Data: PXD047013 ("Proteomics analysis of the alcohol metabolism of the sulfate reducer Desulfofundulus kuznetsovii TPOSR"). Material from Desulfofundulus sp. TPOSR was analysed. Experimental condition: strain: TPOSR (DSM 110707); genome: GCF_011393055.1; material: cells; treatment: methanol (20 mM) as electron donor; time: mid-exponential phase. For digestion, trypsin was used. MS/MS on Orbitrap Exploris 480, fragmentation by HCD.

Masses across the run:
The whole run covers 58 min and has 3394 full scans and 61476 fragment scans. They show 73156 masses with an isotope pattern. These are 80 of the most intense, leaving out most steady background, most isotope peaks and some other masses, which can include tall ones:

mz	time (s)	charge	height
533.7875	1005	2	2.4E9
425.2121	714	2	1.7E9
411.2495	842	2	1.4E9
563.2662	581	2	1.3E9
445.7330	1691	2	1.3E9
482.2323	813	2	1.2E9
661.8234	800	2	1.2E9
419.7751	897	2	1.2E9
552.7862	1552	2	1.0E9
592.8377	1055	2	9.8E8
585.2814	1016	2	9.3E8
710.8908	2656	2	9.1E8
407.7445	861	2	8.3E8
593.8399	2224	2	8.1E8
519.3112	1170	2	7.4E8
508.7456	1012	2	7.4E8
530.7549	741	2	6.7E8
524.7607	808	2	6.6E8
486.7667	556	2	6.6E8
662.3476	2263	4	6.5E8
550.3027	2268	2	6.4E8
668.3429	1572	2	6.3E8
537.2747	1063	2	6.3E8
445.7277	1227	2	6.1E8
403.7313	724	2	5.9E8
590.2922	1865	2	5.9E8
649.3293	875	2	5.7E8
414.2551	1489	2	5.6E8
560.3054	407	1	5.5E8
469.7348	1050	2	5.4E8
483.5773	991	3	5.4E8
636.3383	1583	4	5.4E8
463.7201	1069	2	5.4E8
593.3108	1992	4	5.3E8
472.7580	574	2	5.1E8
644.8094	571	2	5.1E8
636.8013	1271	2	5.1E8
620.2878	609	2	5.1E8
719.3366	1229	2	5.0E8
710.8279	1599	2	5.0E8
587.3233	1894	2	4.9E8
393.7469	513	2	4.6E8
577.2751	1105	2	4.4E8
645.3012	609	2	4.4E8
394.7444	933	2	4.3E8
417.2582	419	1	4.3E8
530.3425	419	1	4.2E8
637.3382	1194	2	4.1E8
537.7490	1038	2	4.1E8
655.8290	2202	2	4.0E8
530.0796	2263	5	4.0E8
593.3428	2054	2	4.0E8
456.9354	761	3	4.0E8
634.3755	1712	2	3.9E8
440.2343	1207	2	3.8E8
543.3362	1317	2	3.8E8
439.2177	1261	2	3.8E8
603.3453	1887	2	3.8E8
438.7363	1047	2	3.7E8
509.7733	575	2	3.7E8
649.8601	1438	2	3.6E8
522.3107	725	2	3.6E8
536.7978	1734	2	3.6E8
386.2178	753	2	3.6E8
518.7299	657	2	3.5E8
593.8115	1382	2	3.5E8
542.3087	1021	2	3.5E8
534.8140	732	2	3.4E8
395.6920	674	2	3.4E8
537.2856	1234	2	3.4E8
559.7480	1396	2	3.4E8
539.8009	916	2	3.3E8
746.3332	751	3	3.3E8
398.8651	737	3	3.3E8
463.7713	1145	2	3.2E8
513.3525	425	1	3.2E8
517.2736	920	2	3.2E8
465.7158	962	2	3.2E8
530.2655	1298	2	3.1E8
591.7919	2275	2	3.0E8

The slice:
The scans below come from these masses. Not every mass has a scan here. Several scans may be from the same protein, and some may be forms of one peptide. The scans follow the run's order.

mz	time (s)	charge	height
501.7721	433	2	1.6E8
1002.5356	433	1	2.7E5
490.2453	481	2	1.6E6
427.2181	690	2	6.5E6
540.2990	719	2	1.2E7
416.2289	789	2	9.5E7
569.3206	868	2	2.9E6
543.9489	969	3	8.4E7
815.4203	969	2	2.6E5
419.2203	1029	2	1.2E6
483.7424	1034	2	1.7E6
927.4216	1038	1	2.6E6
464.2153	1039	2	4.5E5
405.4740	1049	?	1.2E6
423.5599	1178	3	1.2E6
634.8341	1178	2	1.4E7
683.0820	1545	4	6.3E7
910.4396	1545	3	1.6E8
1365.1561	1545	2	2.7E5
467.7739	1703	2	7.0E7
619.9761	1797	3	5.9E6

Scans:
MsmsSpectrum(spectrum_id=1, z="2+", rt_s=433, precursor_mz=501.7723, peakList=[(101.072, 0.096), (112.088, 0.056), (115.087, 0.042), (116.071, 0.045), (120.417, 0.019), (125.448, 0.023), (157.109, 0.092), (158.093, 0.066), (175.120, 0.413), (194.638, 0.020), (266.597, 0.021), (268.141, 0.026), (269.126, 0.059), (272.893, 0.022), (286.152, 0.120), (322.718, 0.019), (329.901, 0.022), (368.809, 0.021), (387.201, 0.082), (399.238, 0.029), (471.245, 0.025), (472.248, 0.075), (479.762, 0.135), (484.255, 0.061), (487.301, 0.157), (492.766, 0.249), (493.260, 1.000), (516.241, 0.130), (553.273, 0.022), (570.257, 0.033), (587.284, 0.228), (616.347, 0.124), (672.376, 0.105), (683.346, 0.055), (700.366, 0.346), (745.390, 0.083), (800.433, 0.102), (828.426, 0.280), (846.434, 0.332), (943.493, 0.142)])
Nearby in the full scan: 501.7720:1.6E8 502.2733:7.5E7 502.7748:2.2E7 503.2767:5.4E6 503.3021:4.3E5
Possible identities:
1) RTEEAIQR 99%
Peak annotations: 101.072 = imm Q, 112.088 = imm R-NH3, 157.109 = y1-H2O, 158.093 = y1-NH3, 175.120 = y1, 286.152 = y2-NH3, 387.201 = b3, 399.238 = y3-NH3, 487.301 = y4, 492.766 = parent-H2O++, 493.260 = parent-NH3++, 516.241 = b4, 570.257 = b5-NH3, 587.284 = b5, 616.347 = y5, 672.376 = a6, 683.346 = b6-NH3, 700.366 = b6, 745.390 = y6, 800.433 = a7, 828.426 = b7, 846.434 = y7

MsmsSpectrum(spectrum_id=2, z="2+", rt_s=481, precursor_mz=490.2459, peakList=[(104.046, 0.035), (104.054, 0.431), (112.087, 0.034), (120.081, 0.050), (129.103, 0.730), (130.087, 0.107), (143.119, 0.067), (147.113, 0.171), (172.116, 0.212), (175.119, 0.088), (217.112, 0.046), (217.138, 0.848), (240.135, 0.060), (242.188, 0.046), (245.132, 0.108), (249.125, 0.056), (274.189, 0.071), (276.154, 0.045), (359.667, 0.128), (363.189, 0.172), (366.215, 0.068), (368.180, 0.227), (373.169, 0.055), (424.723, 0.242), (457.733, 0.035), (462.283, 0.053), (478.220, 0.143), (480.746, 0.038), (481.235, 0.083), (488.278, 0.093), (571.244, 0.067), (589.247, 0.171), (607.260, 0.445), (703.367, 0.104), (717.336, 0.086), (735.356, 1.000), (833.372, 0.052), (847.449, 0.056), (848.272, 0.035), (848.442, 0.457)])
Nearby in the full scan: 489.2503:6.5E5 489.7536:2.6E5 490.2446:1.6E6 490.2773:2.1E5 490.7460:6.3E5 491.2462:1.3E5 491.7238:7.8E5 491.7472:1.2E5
Possible identities:
1) MLKEDSEK 99%
Peak annotations: 104.054 = imm M, 129.103 = y1-H2O, 130.087 = y1-NH3, 147.113 = y1, 217.138 = a2, 242.188 = LK internal, 245.132 = b2, 276.154 = y2, 359.667 = y6-NH3++, 363.189 = y3, 368.180 = y6++, 424.723 = y7++, 478.220 = y4, 481.235 = parent-H2O++, 589.247 = y5-H2O, 607.260 = y5, 717.336 = y6-H2O, 735.356 = y6, 833.372 = b7, 848.442 = y7

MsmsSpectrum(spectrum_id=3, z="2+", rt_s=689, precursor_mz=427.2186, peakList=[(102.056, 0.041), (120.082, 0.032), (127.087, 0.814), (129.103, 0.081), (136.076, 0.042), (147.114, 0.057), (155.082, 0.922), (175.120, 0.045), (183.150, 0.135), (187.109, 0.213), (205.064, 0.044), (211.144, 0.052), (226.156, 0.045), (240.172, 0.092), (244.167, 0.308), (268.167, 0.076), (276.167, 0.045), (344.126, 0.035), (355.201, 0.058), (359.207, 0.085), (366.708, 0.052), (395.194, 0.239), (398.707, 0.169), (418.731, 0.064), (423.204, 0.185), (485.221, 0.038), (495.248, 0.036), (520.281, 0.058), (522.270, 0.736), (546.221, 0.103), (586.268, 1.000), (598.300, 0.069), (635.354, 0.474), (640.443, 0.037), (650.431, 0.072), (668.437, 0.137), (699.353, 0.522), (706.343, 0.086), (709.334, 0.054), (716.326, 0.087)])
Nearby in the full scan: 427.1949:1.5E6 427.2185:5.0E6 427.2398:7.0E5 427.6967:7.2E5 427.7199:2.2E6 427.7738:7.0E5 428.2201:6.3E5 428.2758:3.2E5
Possible identities:
1) GPIYM(+15.99)RT 99%
Peak annotations: 102.056 = y1-H2O, 127.087 = a2, 136.076 = imm Y, 155.082 = b2, 183.150 = PI-CO internal, 211.144 = PI internal, 240.172 = a3, 268.167 = b3, 276.167 = y2, 359.207 = y3-CH4SO, 366.708 = y6-CH4SO++, 398.707 = y6++, 423.204 = y3, 522.270 = y4-CH4SO, 586.268 = y4, 635.354 = y5-CH4SO, 699.353 = y5

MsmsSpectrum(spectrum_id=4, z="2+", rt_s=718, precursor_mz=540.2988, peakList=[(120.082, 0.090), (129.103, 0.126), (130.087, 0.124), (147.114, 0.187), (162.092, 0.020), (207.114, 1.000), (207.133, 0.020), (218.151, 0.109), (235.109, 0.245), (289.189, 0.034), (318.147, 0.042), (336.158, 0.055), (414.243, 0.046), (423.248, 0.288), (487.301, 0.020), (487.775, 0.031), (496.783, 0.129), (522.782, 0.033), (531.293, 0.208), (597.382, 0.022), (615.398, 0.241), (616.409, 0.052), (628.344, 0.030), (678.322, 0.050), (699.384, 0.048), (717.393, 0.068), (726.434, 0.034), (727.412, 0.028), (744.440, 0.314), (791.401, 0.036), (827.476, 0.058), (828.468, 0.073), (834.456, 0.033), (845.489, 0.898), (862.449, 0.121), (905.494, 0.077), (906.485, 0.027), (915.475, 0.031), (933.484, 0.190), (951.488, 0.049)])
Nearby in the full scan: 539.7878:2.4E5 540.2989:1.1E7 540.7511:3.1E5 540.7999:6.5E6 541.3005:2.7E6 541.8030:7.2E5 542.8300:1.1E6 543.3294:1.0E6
Possible identities:
1) SFTEGRIAAK 99%
Peak annotations: 120.082 = imm F, 129.103 = y1-H2O, 130.087 = y1-NH3, 147.114 = y1, 207.114 = a2, 218.151 = y2, 235.109 = b2, 289.189 = y3, 318.147 = b3-H2O, 336.158 = b3, 414.243 = y8-H2O++, 423.248 = y8++, 487.775 = y9-H2O++, 496.783 = y9++, 531.293 = parent-H2O++, 615.398 = y6, 678.322 = b6, 726.434 = y7-H2O, 727.412 = y7-NH3, 744.440 = y7, 827.476 = y8-H2O, 828.468 = y8-NH3, 834.456 = a8, 845.489 = y8, 862.449 = b8, 905.494 = a9, 915.475 = b9-H2O, 933.484 = b9

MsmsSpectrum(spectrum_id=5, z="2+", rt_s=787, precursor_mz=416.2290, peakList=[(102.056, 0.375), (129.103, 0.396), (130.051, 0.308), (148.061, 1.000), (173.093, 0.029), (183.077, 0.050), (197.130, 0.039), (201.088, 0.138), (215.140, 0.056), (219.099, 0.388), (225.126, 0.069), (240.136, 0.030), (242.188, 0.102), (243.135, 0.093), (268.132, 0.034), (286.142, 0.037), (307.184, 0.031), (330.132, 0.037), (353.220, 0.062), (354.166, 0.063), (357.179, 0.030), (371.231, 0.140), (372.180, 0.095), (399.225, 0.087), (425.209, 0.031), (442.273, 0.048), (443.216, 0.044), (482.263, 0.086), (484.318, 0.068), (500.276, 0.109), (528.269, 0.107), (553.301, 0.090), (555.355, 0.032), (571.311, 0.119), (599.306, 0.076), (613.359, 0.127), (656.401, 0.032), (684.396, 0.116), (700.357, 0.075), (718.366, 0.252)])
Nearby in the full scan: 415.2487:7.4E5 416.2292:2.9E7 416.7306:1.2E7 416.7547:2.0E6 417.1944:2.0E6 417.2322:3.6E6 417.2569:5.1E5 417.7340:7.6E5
Possible identities:
1) LKELEAE 99%
Peak annotations: 102.056 = imm E, 130.051 = y1-H2O, 148.061 = y1, 201.088 = y2-H2O, 215.140 = EL-CO internal, 219.099 = y2, 225.126 = EL-H2O internal, 242.188 = b2, 243.135 = EL internal, 307.184 = b5++, 330.132 = y3-H2O, 353.220 = b3-H2O, 354.166 = ELE-H2O internal, 371.231 = b3, 372.180 = ELE internal, 443.216 = y4-H2O, 484.318 = b4, 500.276 = KELE internal, 613.359 = b5, 656.401 = a6, 684.396 = b6, 700.357 = y6-H2O, 718.366 = y6

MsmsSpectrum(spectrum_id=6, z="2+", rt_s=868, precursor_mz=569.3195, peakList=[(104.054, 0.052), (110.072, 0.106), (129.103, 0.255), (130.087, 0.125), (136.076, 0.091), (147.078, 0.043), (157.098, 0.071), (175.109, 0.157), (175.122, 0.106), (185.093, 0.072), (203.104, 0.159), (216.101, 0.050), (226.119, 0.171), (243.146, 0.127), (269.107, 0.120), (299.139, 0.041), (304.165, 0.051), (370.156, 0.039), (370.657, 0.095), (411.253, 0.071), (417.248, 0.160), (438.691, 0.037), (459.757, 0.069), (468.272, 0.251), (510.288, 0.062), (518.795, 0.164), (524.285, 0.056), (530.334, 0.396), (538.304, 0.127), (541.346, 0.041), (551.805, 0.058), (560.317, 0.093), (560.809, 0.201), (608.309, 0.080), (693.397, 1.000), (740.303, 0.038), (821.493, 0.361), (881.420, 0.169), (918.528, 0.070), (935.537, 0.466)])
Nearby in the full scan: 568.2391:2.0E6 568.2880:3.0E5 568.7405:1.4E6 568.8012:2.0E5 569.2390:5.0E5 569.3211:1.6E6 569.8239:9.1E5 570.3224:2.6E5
Possible identities:
1) TTNKYLLER 99%
Peak annotations: 136.076 = imm Y, 175.109 = a2, 175.122 = y1, 185.093 = b2-H2O, 203.104 = b2, 216.101 = TN internal, 243.146 = NK internal, 299.139 = b3-H2O, 304.165 = y2, 411.253 = y6++, 417.248 = y3, 459.757 = y7-NH3++, 468.272 = y7++, 510.288 = y8-NH3++, 518.795 = y8++, 530.334 = y4, 560.317 = parent-H2O++, 560.809 = parent-NH3++, 608.309 = b5, 693.397 = y5, 821.493 = y6, 935.537 = y7

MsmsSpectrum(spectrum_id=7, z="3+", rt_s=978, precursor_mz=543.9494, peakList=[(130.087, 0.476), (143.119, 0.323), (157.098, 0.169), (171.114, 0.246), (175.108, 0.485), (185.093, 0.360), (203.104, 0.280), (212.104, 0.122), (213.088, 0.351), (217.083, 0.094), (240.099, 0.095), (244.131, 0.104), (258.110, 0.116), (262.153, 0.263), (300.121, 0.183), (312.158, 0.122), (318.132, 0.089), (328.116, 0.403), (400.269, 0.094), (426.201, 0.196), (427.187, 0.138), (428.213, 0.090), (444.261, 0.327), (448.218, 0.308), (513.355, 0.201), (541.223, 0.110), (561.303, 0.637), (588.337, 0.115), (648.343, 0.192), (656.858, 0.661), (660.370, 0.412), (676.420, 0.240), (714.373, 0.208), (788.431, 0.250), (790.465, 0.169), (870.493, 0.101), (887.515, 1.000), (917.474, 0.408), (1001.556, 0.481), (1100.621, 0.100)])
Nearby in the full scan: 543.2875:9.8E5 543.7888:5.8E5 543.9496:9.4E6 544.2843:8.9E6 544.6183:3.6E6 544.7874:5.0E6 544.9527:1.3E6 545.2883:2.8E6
Possible identities:
1) TTDPDVNPNYIRPK 99%
Peak annotations: 130.087 = y1-NH3, 175.108 = a2, 185.093 = b2-H2O, 203.104 = b2, 212.104 = NP internal, 213.088 = DP internal, 217.083 = TD internal, 300.121 = b3-H2O, 312.158 = PDV internal, 318.132 = b3, 328.116 = DPD internal, 400.269 = y3, 426.201 = PDVN internal, 427.187 = DPDV internal, 444.261 = y7++, 513.355 = y4, 648.343 = y11-NH3++, 656.858 = y11++, 676.420 = y5, 714.373 = y12++, 790.465 = y6, 870.493 = y7-NH3, 887.515 = y7, 1001.556 = y8, 1100.621 = y9

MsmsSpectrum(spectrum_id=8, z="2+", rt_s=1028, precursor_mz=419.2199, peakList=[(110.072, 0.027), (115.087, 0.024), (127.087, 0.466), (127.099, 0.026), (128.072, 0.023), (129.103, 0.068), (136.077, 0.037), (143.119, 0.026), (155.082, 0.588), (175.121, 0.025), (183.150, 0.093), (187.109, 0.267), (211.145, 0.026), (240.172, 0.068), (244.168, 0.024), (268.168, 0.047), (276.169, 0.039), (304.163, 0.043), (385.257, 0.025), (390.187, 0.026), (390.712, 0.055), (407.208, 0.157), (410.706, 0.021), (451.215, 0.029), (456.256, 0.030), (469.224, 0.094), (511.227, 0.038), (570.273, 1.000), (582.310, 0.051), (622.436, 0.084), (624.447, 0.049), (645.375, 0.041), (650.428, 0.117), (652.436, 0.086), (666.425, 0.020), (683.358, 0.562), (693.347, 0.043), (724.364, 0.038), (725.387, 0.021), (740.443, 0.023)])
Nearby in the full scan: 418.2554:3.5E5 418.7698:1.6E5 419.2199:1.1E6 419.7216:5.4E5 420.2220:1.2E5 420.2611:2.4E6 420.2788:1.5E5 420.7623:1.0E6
Against scan 3, the neutral mass is about 16.00 Da lighter. The peaks in common include that scan's b2, b3 and y2. Moved by the same mass, divided by the ion's charge: that scan's y3 to 407.208, y4 to 570.273, y5 to 683.358, y6++ to 390.712.
Possible identities:
1) GPIYMRT 99%
Peak annotations: 127.087 = a2, 136.077 = imm Y, 155.082 = b2, 183.150 = PI-CO internal, 211.145 = PI internal, 240.172 = a3, 268.168 = b3, 276.169 = y2, 390.187 = y3-NH3, 390.712 = y6++, 407.208 = y3, 410.706 = parent-NH3++, 451.215 = YMR internal, 570.273 = y4, 683.358 = y5

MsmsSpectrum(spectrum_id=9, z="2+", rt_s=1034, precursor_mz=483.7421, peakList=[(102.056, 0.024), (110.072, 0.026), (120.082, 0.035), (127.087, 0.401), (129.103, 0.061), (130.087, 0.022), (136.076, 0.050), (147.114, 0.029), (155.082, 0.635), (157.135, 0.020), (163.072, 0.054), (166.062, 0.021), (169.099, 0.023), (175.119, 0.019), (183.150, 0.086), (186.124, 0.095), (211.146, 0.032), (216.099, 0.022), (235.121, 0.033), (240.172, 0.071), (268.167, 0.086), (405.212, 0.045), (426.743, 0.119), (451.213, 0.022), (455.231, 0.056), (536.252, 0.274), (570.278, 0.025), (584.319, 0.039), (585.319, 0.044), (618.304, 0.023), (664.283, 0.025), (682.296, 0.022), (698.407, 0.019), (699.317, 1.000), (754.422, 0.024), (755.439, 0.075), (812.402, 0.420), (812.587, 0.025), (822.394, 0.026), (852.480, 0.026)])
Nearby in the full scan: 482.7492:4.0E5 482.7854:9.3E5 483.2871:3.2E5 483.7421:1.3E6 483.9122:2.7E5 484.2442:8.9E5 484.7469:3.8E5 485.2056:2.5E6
Compared with scan 8, this peptide measures about 129.04 Da heavier. Recurring here: scan 8's b2 and b3. Moved by the same mass, divided by the ion's charge: scan 8's y2 to 405.212 (y3 here), y3 to 536.252 (y4 here), y4 to 699.317 (y5 here), y5 to 812.402 (y6 here), y6++ to 455.231 (y7++ here).
Possible identities:
1) GPIYMRTE 99%
Peak annotations: 102.056 = imm E, 127.087 = a2, 136.076 = imm Y, 155.082 = b2, 183.150 = PI-CO internal, 211.146 = PI internal, 240.172 = a3, 268.167 = b3, 405.212 = y3, 451.213 = YMR internal, 455.231 = y7++, 536.252 = y4, 682.296 = y5-NH3, 699.317 = y5, 812.402 = y6

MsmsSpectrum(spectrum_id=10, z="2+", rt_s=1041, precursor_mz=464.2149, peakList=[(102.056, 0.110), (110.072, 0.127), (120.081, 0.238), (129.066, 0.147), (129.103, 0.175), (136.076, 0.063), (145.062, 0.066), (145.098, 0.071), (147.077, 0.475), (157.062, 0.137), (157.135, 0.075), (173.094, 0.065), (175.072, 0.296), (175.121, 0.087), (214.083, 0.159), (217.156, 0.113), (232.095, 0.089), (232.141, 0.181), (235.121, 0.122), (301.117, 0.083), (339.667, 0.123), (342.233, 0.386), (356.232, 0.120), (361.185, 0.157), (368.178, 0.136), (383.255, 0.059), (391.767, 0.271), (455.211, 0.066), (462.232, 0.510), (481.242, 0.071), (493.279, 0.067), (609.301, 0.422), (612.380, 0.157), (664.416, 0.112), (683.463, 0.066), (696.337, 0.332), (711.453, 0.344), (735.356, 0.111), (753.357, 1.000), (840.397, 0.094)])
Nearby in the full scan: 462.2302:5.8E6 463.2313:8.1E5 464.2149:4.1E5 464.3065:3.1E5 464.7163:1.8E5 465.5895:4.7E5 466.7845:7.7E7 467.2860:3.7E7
Possible identities:
1) SSGSFTEGR 99%
Peak annotations: 102.056 = imm E, 120.081 = imm F, 145.062 = SG internal, 147.077 = a2, 157.062 = b2-H2O, 175.072 = b2, 175.121 = y1, 214.083 = b3-H2O, 232.095 = b3, 232.141 = y2, 301.117 = b4-H2O, 339.667 = y6-H2O++, 361.185 = y3, 368.178 = y7-H2O++, 455.211 = parent-H2O++, 462.232 = y4, 609.301 = y5, 696.337 = y6, 735.356 = y7-H2O, 753.357 = y7, 840.397 = y8

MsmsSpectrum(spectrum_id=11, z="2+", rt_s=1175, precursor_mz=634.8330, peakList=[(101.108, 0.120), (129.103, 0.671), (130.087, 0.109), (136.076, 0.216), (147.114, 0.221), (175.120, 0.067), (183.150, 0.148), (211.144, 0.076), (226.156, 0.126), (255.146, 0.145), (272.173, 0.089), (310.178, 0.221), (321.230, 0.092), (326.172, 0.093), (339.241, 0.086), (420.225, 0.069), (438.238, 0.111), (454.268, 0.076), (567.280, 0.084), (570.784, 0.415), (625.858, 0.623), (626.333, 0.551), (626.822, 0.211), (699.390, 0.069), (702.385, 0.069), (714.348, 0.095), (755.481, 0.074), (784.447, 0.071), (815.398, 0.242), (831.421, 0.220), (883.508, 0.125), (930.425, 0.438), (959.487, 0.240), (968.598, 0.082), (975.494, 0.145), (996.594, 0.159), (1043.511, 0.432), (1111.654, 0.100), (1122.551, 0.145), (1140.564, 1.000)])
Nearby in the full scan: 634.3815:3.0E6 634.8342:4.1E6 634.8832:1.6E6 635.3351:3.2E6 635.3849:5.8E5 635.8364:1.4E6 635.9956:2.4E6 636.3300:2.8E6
Possible identities:
1) KPLDTFEQYK 99%
Peak annotations: 101.108 = a1, 129.103 = y1-H2O, 130.087 = y1-NH3, 136.076 = imm Y, 147.114 = y1, 183.150 = PL-CO internal, 211.144 = PL internal, 226.156 = b2, 310.178 = y2, 321.230 = b3-H2O, 326.172 = PLD internal, 339.241 = b3, 420.225 = y3-H2O, 438.238 = y3, 454.268 = b4, 567.280 = y4, 570.784 = y9++, 702.385 = b6, 714.348 = y5, 815.398 = y6, 831.421 = b7, 930.425 = y7, 959.487 = b8, 1043.511 = y8, 1122.551 = b9, 1140.564 = y9

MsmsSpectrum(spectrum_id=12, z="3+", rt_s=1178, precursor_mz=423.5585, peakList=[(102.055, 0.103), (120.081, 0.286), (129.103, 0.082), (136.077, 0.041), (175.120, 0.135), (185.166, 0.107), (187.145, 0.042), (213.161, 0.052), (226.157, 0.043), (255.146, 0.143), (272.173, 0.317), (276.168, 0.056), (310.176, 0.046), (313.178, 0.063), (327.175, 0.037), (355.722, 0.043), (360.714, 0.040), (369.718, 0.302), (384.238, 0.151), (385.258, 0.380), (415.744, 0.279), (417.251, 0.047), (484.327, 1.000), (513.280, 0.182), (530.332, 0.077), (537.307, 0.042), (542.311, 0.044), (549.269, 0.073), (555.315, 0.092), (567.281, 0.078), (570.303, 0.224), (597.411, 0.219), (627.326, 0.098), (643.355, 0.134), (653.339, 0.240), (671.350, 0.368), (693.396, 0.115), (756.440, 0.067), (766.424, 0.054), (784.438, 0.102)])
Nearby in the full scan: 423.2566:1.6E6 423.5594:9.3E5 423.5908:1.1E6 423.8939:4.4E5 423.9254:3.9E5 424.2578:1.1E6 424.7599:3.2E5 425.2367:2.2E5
Same neutral mass as scan 11, in a different charge state and at about the same time. Recurring here: that scan's b2, y2 and y4.
Possible identities:
1) KPLDTFEQYK 75%
Peak annotations: 102.055 = imm E, 120.081 = imm F, 129.103 = y1-H2O, 136.077 = imm Y, 226.157 = b2, 310.176 = y2, 537.307 = b5-H2O, 549.269 = y4-H2O, 555.315 = b5, 567.281 = y4

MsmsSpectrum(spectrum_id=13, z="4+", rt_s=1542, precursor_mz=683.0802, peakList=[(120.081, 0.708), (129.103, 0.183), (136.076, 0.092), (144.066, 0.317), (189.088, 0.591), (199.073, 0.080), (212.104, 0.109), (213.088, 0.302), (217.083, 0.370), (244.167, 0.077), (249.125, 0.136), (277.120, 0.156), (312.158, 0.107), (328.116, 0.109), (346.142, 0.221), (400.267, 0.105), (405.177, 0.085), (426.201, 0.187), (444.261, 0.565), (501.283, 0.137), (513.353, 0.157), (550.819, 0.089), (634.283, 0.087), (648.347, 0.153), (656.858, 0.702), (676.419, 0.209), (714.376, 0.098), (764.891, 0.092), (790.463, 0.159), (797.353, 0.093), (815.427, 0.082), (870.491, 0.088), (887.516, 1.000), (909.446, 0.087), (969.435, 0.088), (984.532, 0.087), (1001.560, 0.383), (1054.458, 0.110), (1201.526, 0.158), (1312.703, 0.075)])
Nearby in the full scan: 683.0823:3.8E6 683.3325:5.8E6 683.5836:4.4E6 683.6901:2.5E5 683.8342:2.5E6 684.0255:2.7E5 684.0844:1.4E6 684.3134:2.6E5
Against scan 7, this peptide measures about 1099.47 Da heavier. The peaks in common include that scan's y4, y5, y6, y7, y7++, y8, y11++ and y12++.
Possible identities:
1) DTFEQYKGMTTDPDVNPNYIRPK 99%
Peak annotations: 120.081 = imm F, 129.103 = y1-H2O, 136.076 = imm Y, 189.088 = a2, 199.073 = b2-H2O, 212.104 = NP internal, 213.088 = DP internal, 217.083 = b2, 244.167 = y2, 249.125 = TF internal, 277.120 = FE internal, 312.158 = PDV internal, 328.116 = DPD internal, 346.142 = b3-H2O, 400.267 = y3, 405.177 = FEQ internal, 426.201 = PDVN internal, 444.261 = y7++, 501.283 = y8++, 513.353 = y4, 550.819 = y9++, 648.347 = y11-NH3++, 656.858 = y11++, 676.419 = y5, 714.376 = y12++, 764.891 = y13++, 790.463 = y6, 815.427 = y14++, 870.491 = y7-NH3, 887.516 = y7, 909.446 = y16++, 969.435 = b8, 984.532 = y8-NH3, 1001.560 = y8, 1201.526 = b10, 1312.703 = y11

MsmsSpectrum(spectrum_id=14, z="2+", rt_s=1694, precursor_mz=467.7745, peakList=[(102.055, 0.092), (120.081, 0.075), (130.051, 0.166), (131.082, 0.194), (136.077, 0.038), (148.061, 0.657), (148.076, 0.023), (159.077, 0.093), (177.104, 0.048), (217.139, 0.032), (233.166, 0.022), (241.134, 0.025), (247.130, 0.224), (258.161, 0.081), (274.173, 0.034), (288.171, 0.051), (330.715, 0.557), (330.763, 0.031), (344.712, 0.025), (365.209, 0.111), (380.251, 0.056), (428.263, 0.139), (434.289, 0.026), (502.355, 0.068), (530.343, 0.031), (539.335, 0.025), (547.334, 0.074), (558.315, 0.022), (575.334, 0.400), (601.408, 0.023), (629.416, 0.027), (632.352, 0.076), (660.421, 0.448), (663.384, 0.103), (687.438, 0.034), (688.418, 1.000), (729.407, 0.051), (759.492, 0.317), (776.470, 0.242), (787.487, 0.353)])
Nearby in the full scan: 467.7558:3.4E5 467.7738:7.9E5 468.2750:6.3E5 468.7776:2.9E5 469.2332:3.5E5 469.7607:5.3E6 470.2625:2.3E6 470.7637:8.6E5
Possible identities:
1) SAIRFIVE 99%
Peak annotations: 102.055 = imm E, 120.081 = imm F, 130.051 = y1-H2O, 131.082 = a2, 148.061 = y1, 159.077 = b2, 247.130 = y2, 288.171 = b5++, 344.712 = b6++, 428.263 = b4, 547.334 = a5, 575.334 = b5, 660.421 = a6, 663.384 = y5, 688.418 = b6, 759.492 = a7, 776.470 = y6, 787.487 = b7

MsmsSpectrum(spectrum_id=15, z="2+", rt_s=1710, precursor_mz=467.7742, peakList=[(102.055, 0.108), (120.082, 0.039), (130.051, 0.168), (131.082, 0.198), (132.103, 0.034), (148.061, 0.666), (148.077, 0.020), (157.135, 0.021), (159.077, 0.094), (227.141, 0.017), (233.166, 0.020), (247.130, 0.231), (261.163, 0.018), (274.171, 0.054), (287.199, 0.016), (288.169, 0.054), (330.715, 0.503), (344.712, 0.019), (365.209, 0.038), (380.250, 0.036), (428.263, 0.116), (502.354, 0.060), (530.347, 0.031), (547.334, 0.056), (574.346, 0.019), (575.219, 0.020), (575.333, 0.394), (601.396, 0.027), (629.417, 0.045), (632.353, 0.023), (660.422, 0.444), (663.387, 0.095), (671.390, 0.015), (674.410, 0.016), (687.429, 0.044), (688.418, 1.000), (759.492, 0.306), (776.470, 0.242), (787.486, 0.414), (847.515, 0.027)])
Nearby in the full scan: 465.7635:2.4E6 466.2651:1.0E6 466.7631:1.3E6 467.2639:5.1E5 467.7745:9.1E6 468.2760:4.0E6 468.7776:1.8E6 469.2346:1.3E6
The same precursor as scan 14 and at about the same time. The peaks in common include scan 14's b5++, b6, b6++, b7, y1, y2, y5 and y6.
Possible identities:
1) SAIRFIVE 99%
Peak annotations: 102.055 = imm E, 120.082 = imm F, 130.051 = y1-H2O, 131.082 = a2, 148.061 = y1, 159.077 = b2, 233.166 = FI-CO internal, 247.130 = y2, 261.163 = FI internal, 288.169 = b5++, 344.712 = b6++, 428.263 = b4, 530.347 = IRFI internal, 575.333 = b5, 660.422 = a6, 663.387 = y5, 671.390 = b6-NH3, 688.418 = b6, 759.492 = a7, 776.470 = y6, 787.486 = b7, 847.515 = y7

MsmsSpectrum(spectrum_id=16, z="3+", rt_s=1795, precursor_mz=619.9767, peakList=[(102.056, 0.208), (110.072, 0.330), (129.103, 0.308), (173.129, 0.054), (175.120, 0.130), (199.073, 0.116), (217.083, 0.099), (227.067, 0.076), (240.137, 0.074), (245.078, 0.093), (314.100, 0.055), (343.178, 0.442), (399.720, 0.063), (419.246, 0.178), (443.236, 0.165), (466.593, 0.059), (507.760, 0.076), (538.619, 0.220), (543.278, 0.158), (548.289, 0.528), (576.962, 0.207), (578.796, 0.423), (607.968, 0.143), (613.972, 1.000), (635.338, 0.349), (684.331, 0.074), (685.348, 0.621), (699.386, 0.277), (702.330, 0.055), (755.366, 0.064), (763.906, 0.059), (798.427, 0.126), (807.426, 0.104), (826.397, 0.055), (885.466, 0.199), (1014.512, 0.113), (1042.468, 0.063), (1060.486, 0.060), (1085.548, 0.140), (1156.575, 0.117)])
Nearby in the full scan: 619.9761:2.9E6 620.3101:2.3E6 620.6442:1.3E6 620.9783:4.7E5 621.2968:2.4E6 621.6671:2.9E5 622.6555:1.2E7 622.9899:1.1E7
Possible identities:
1) EDSEKLAAESLHELMR 99%
Peak annotations: 102.056 = a1, 110.072 = imm H, 175.120 = y1, 217.083 = a2, 227.067 = b2-H2O, 245.078 = b2, 314.100 = b3-H2O, 343.178 = y5++, 399.720 = y6++, 419.246 = y3, 443.236 = y7++, 507.760 = y8++, 538.619 = y14+++, 543.278 = y9++, 548.289 = y4, 576.962 = y15+++, 578.796 = y10++, 613.972 = parent-H2O+++, 635.338 = y11++, 685.348 = y5, 699.386 = y12++, 702.330 = b6, 755.366 = b7-H2O, 763.906 = y13++, 798.427 = y6, 807.426 = y14++, 826.397 = b8-H2O, 885.466 = y7, 1014.512 = y8, 1042.468 = b10-H2O, 1060.486 = b10, 1085.548 = y9, 1156.575 = y10

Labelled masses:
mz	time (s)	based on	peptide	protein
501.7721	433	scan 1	RTEEAIQR	Adenylylsulfate reductase subunit A (A0A1M6L506)
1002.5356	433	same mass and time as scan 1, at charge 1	RTEEAIQR	Adenylylsulfate reductase subunit A (A0A1M6L506)
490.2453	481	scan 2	MLKEDSEK	Adenylylsulfate reductase subunit A (A0A1M6L506)
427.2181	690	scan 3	GPIYM(+15.99)RT	Adenylylsulfate reductase subunit A (A0A1M6L506)
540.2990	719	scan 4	SFTEGRIAAK	Adenylylsulfate reductase subunit A (A0A1M6L506)
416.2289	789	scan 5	LKELEAE	Adenylylsulfate reductase subunit A (A0A1M6L506)
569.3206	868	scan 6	TTNKYLLER	Adenylylsulfate reductase subunit A (A0A1M6L506)
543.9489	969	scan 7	TTDPDVNPNYIRPK	Adenylylsulfate reductase subunit A (A0A1M6L506)
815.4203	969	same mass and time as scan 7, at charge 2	TTDPDVNPNYIRPK	Adenylylsulfate reductase subunit A (A0A1M6L506)
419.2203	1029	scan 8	GPIYMRT	Adenylylsulfate reductase subunit A (A0A1M6L506)
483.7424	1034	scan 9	GPIYMRTE	Adenylylsulfate reductase subunit A (A0A1M6L506)
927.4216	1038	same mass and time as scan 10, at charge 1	SSGSFTEGR	Adenylylsulfate reductase subunit A (A0A1M6L506)
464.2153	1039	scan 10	SSGSFTEGR	Adenylylsulfate reductase subunit A (A0A1M6L506)
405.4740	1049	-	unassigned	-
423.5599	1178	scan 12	KPLDTFEQYK (uncertain)	Adenylylsulfate reductase subunit A (A0A1M6L506), if the peptide is right
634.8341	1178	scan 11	KPLDTFEQYK	Adenylylsulfate reductase subunit A (A0A1M6L506)
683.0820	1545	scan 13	DTFEQYKGMTTDPDVNPNYIRPK	Adenylylsulfate reductase subunit A (A0A1M6L506)
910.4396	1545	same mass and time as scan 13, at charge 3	DTFEQYKGMTTDPDVNPNYIRPK	Adenylylsulfate reductase subunit A (A0A1M6L506)
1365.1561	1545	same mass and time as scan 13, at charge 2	DTFEQYKGMTTDPDVNPNYIRPK	Adenylylsulfate reductase subunit A (A0A1M6L506)
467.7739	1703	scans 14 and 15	SAIRFIVE	Adenylylsulfate reductase subunit A (A0A1M6L506)
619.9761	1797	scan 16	EDSEKLAAESLHELMR	Adenylylsulfate reductase subunit A (A0A1M6L506)

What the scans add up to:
- Scans 1, 2, 3, 4, 5, 6, 7, 8, 9, 10, 11, 13, 14, 15 and 16: 13 peptides of Adenylylsulfate reductase subunit A (SAMN02745219_03058, A0A1M6L506, Desulfofundulus thermosubterraneus). These scans cover residues 315-327, 342-348, 436-456, 477-502, 524-532 and 539-557 of its 627 residues. Scan 12 may belong here too.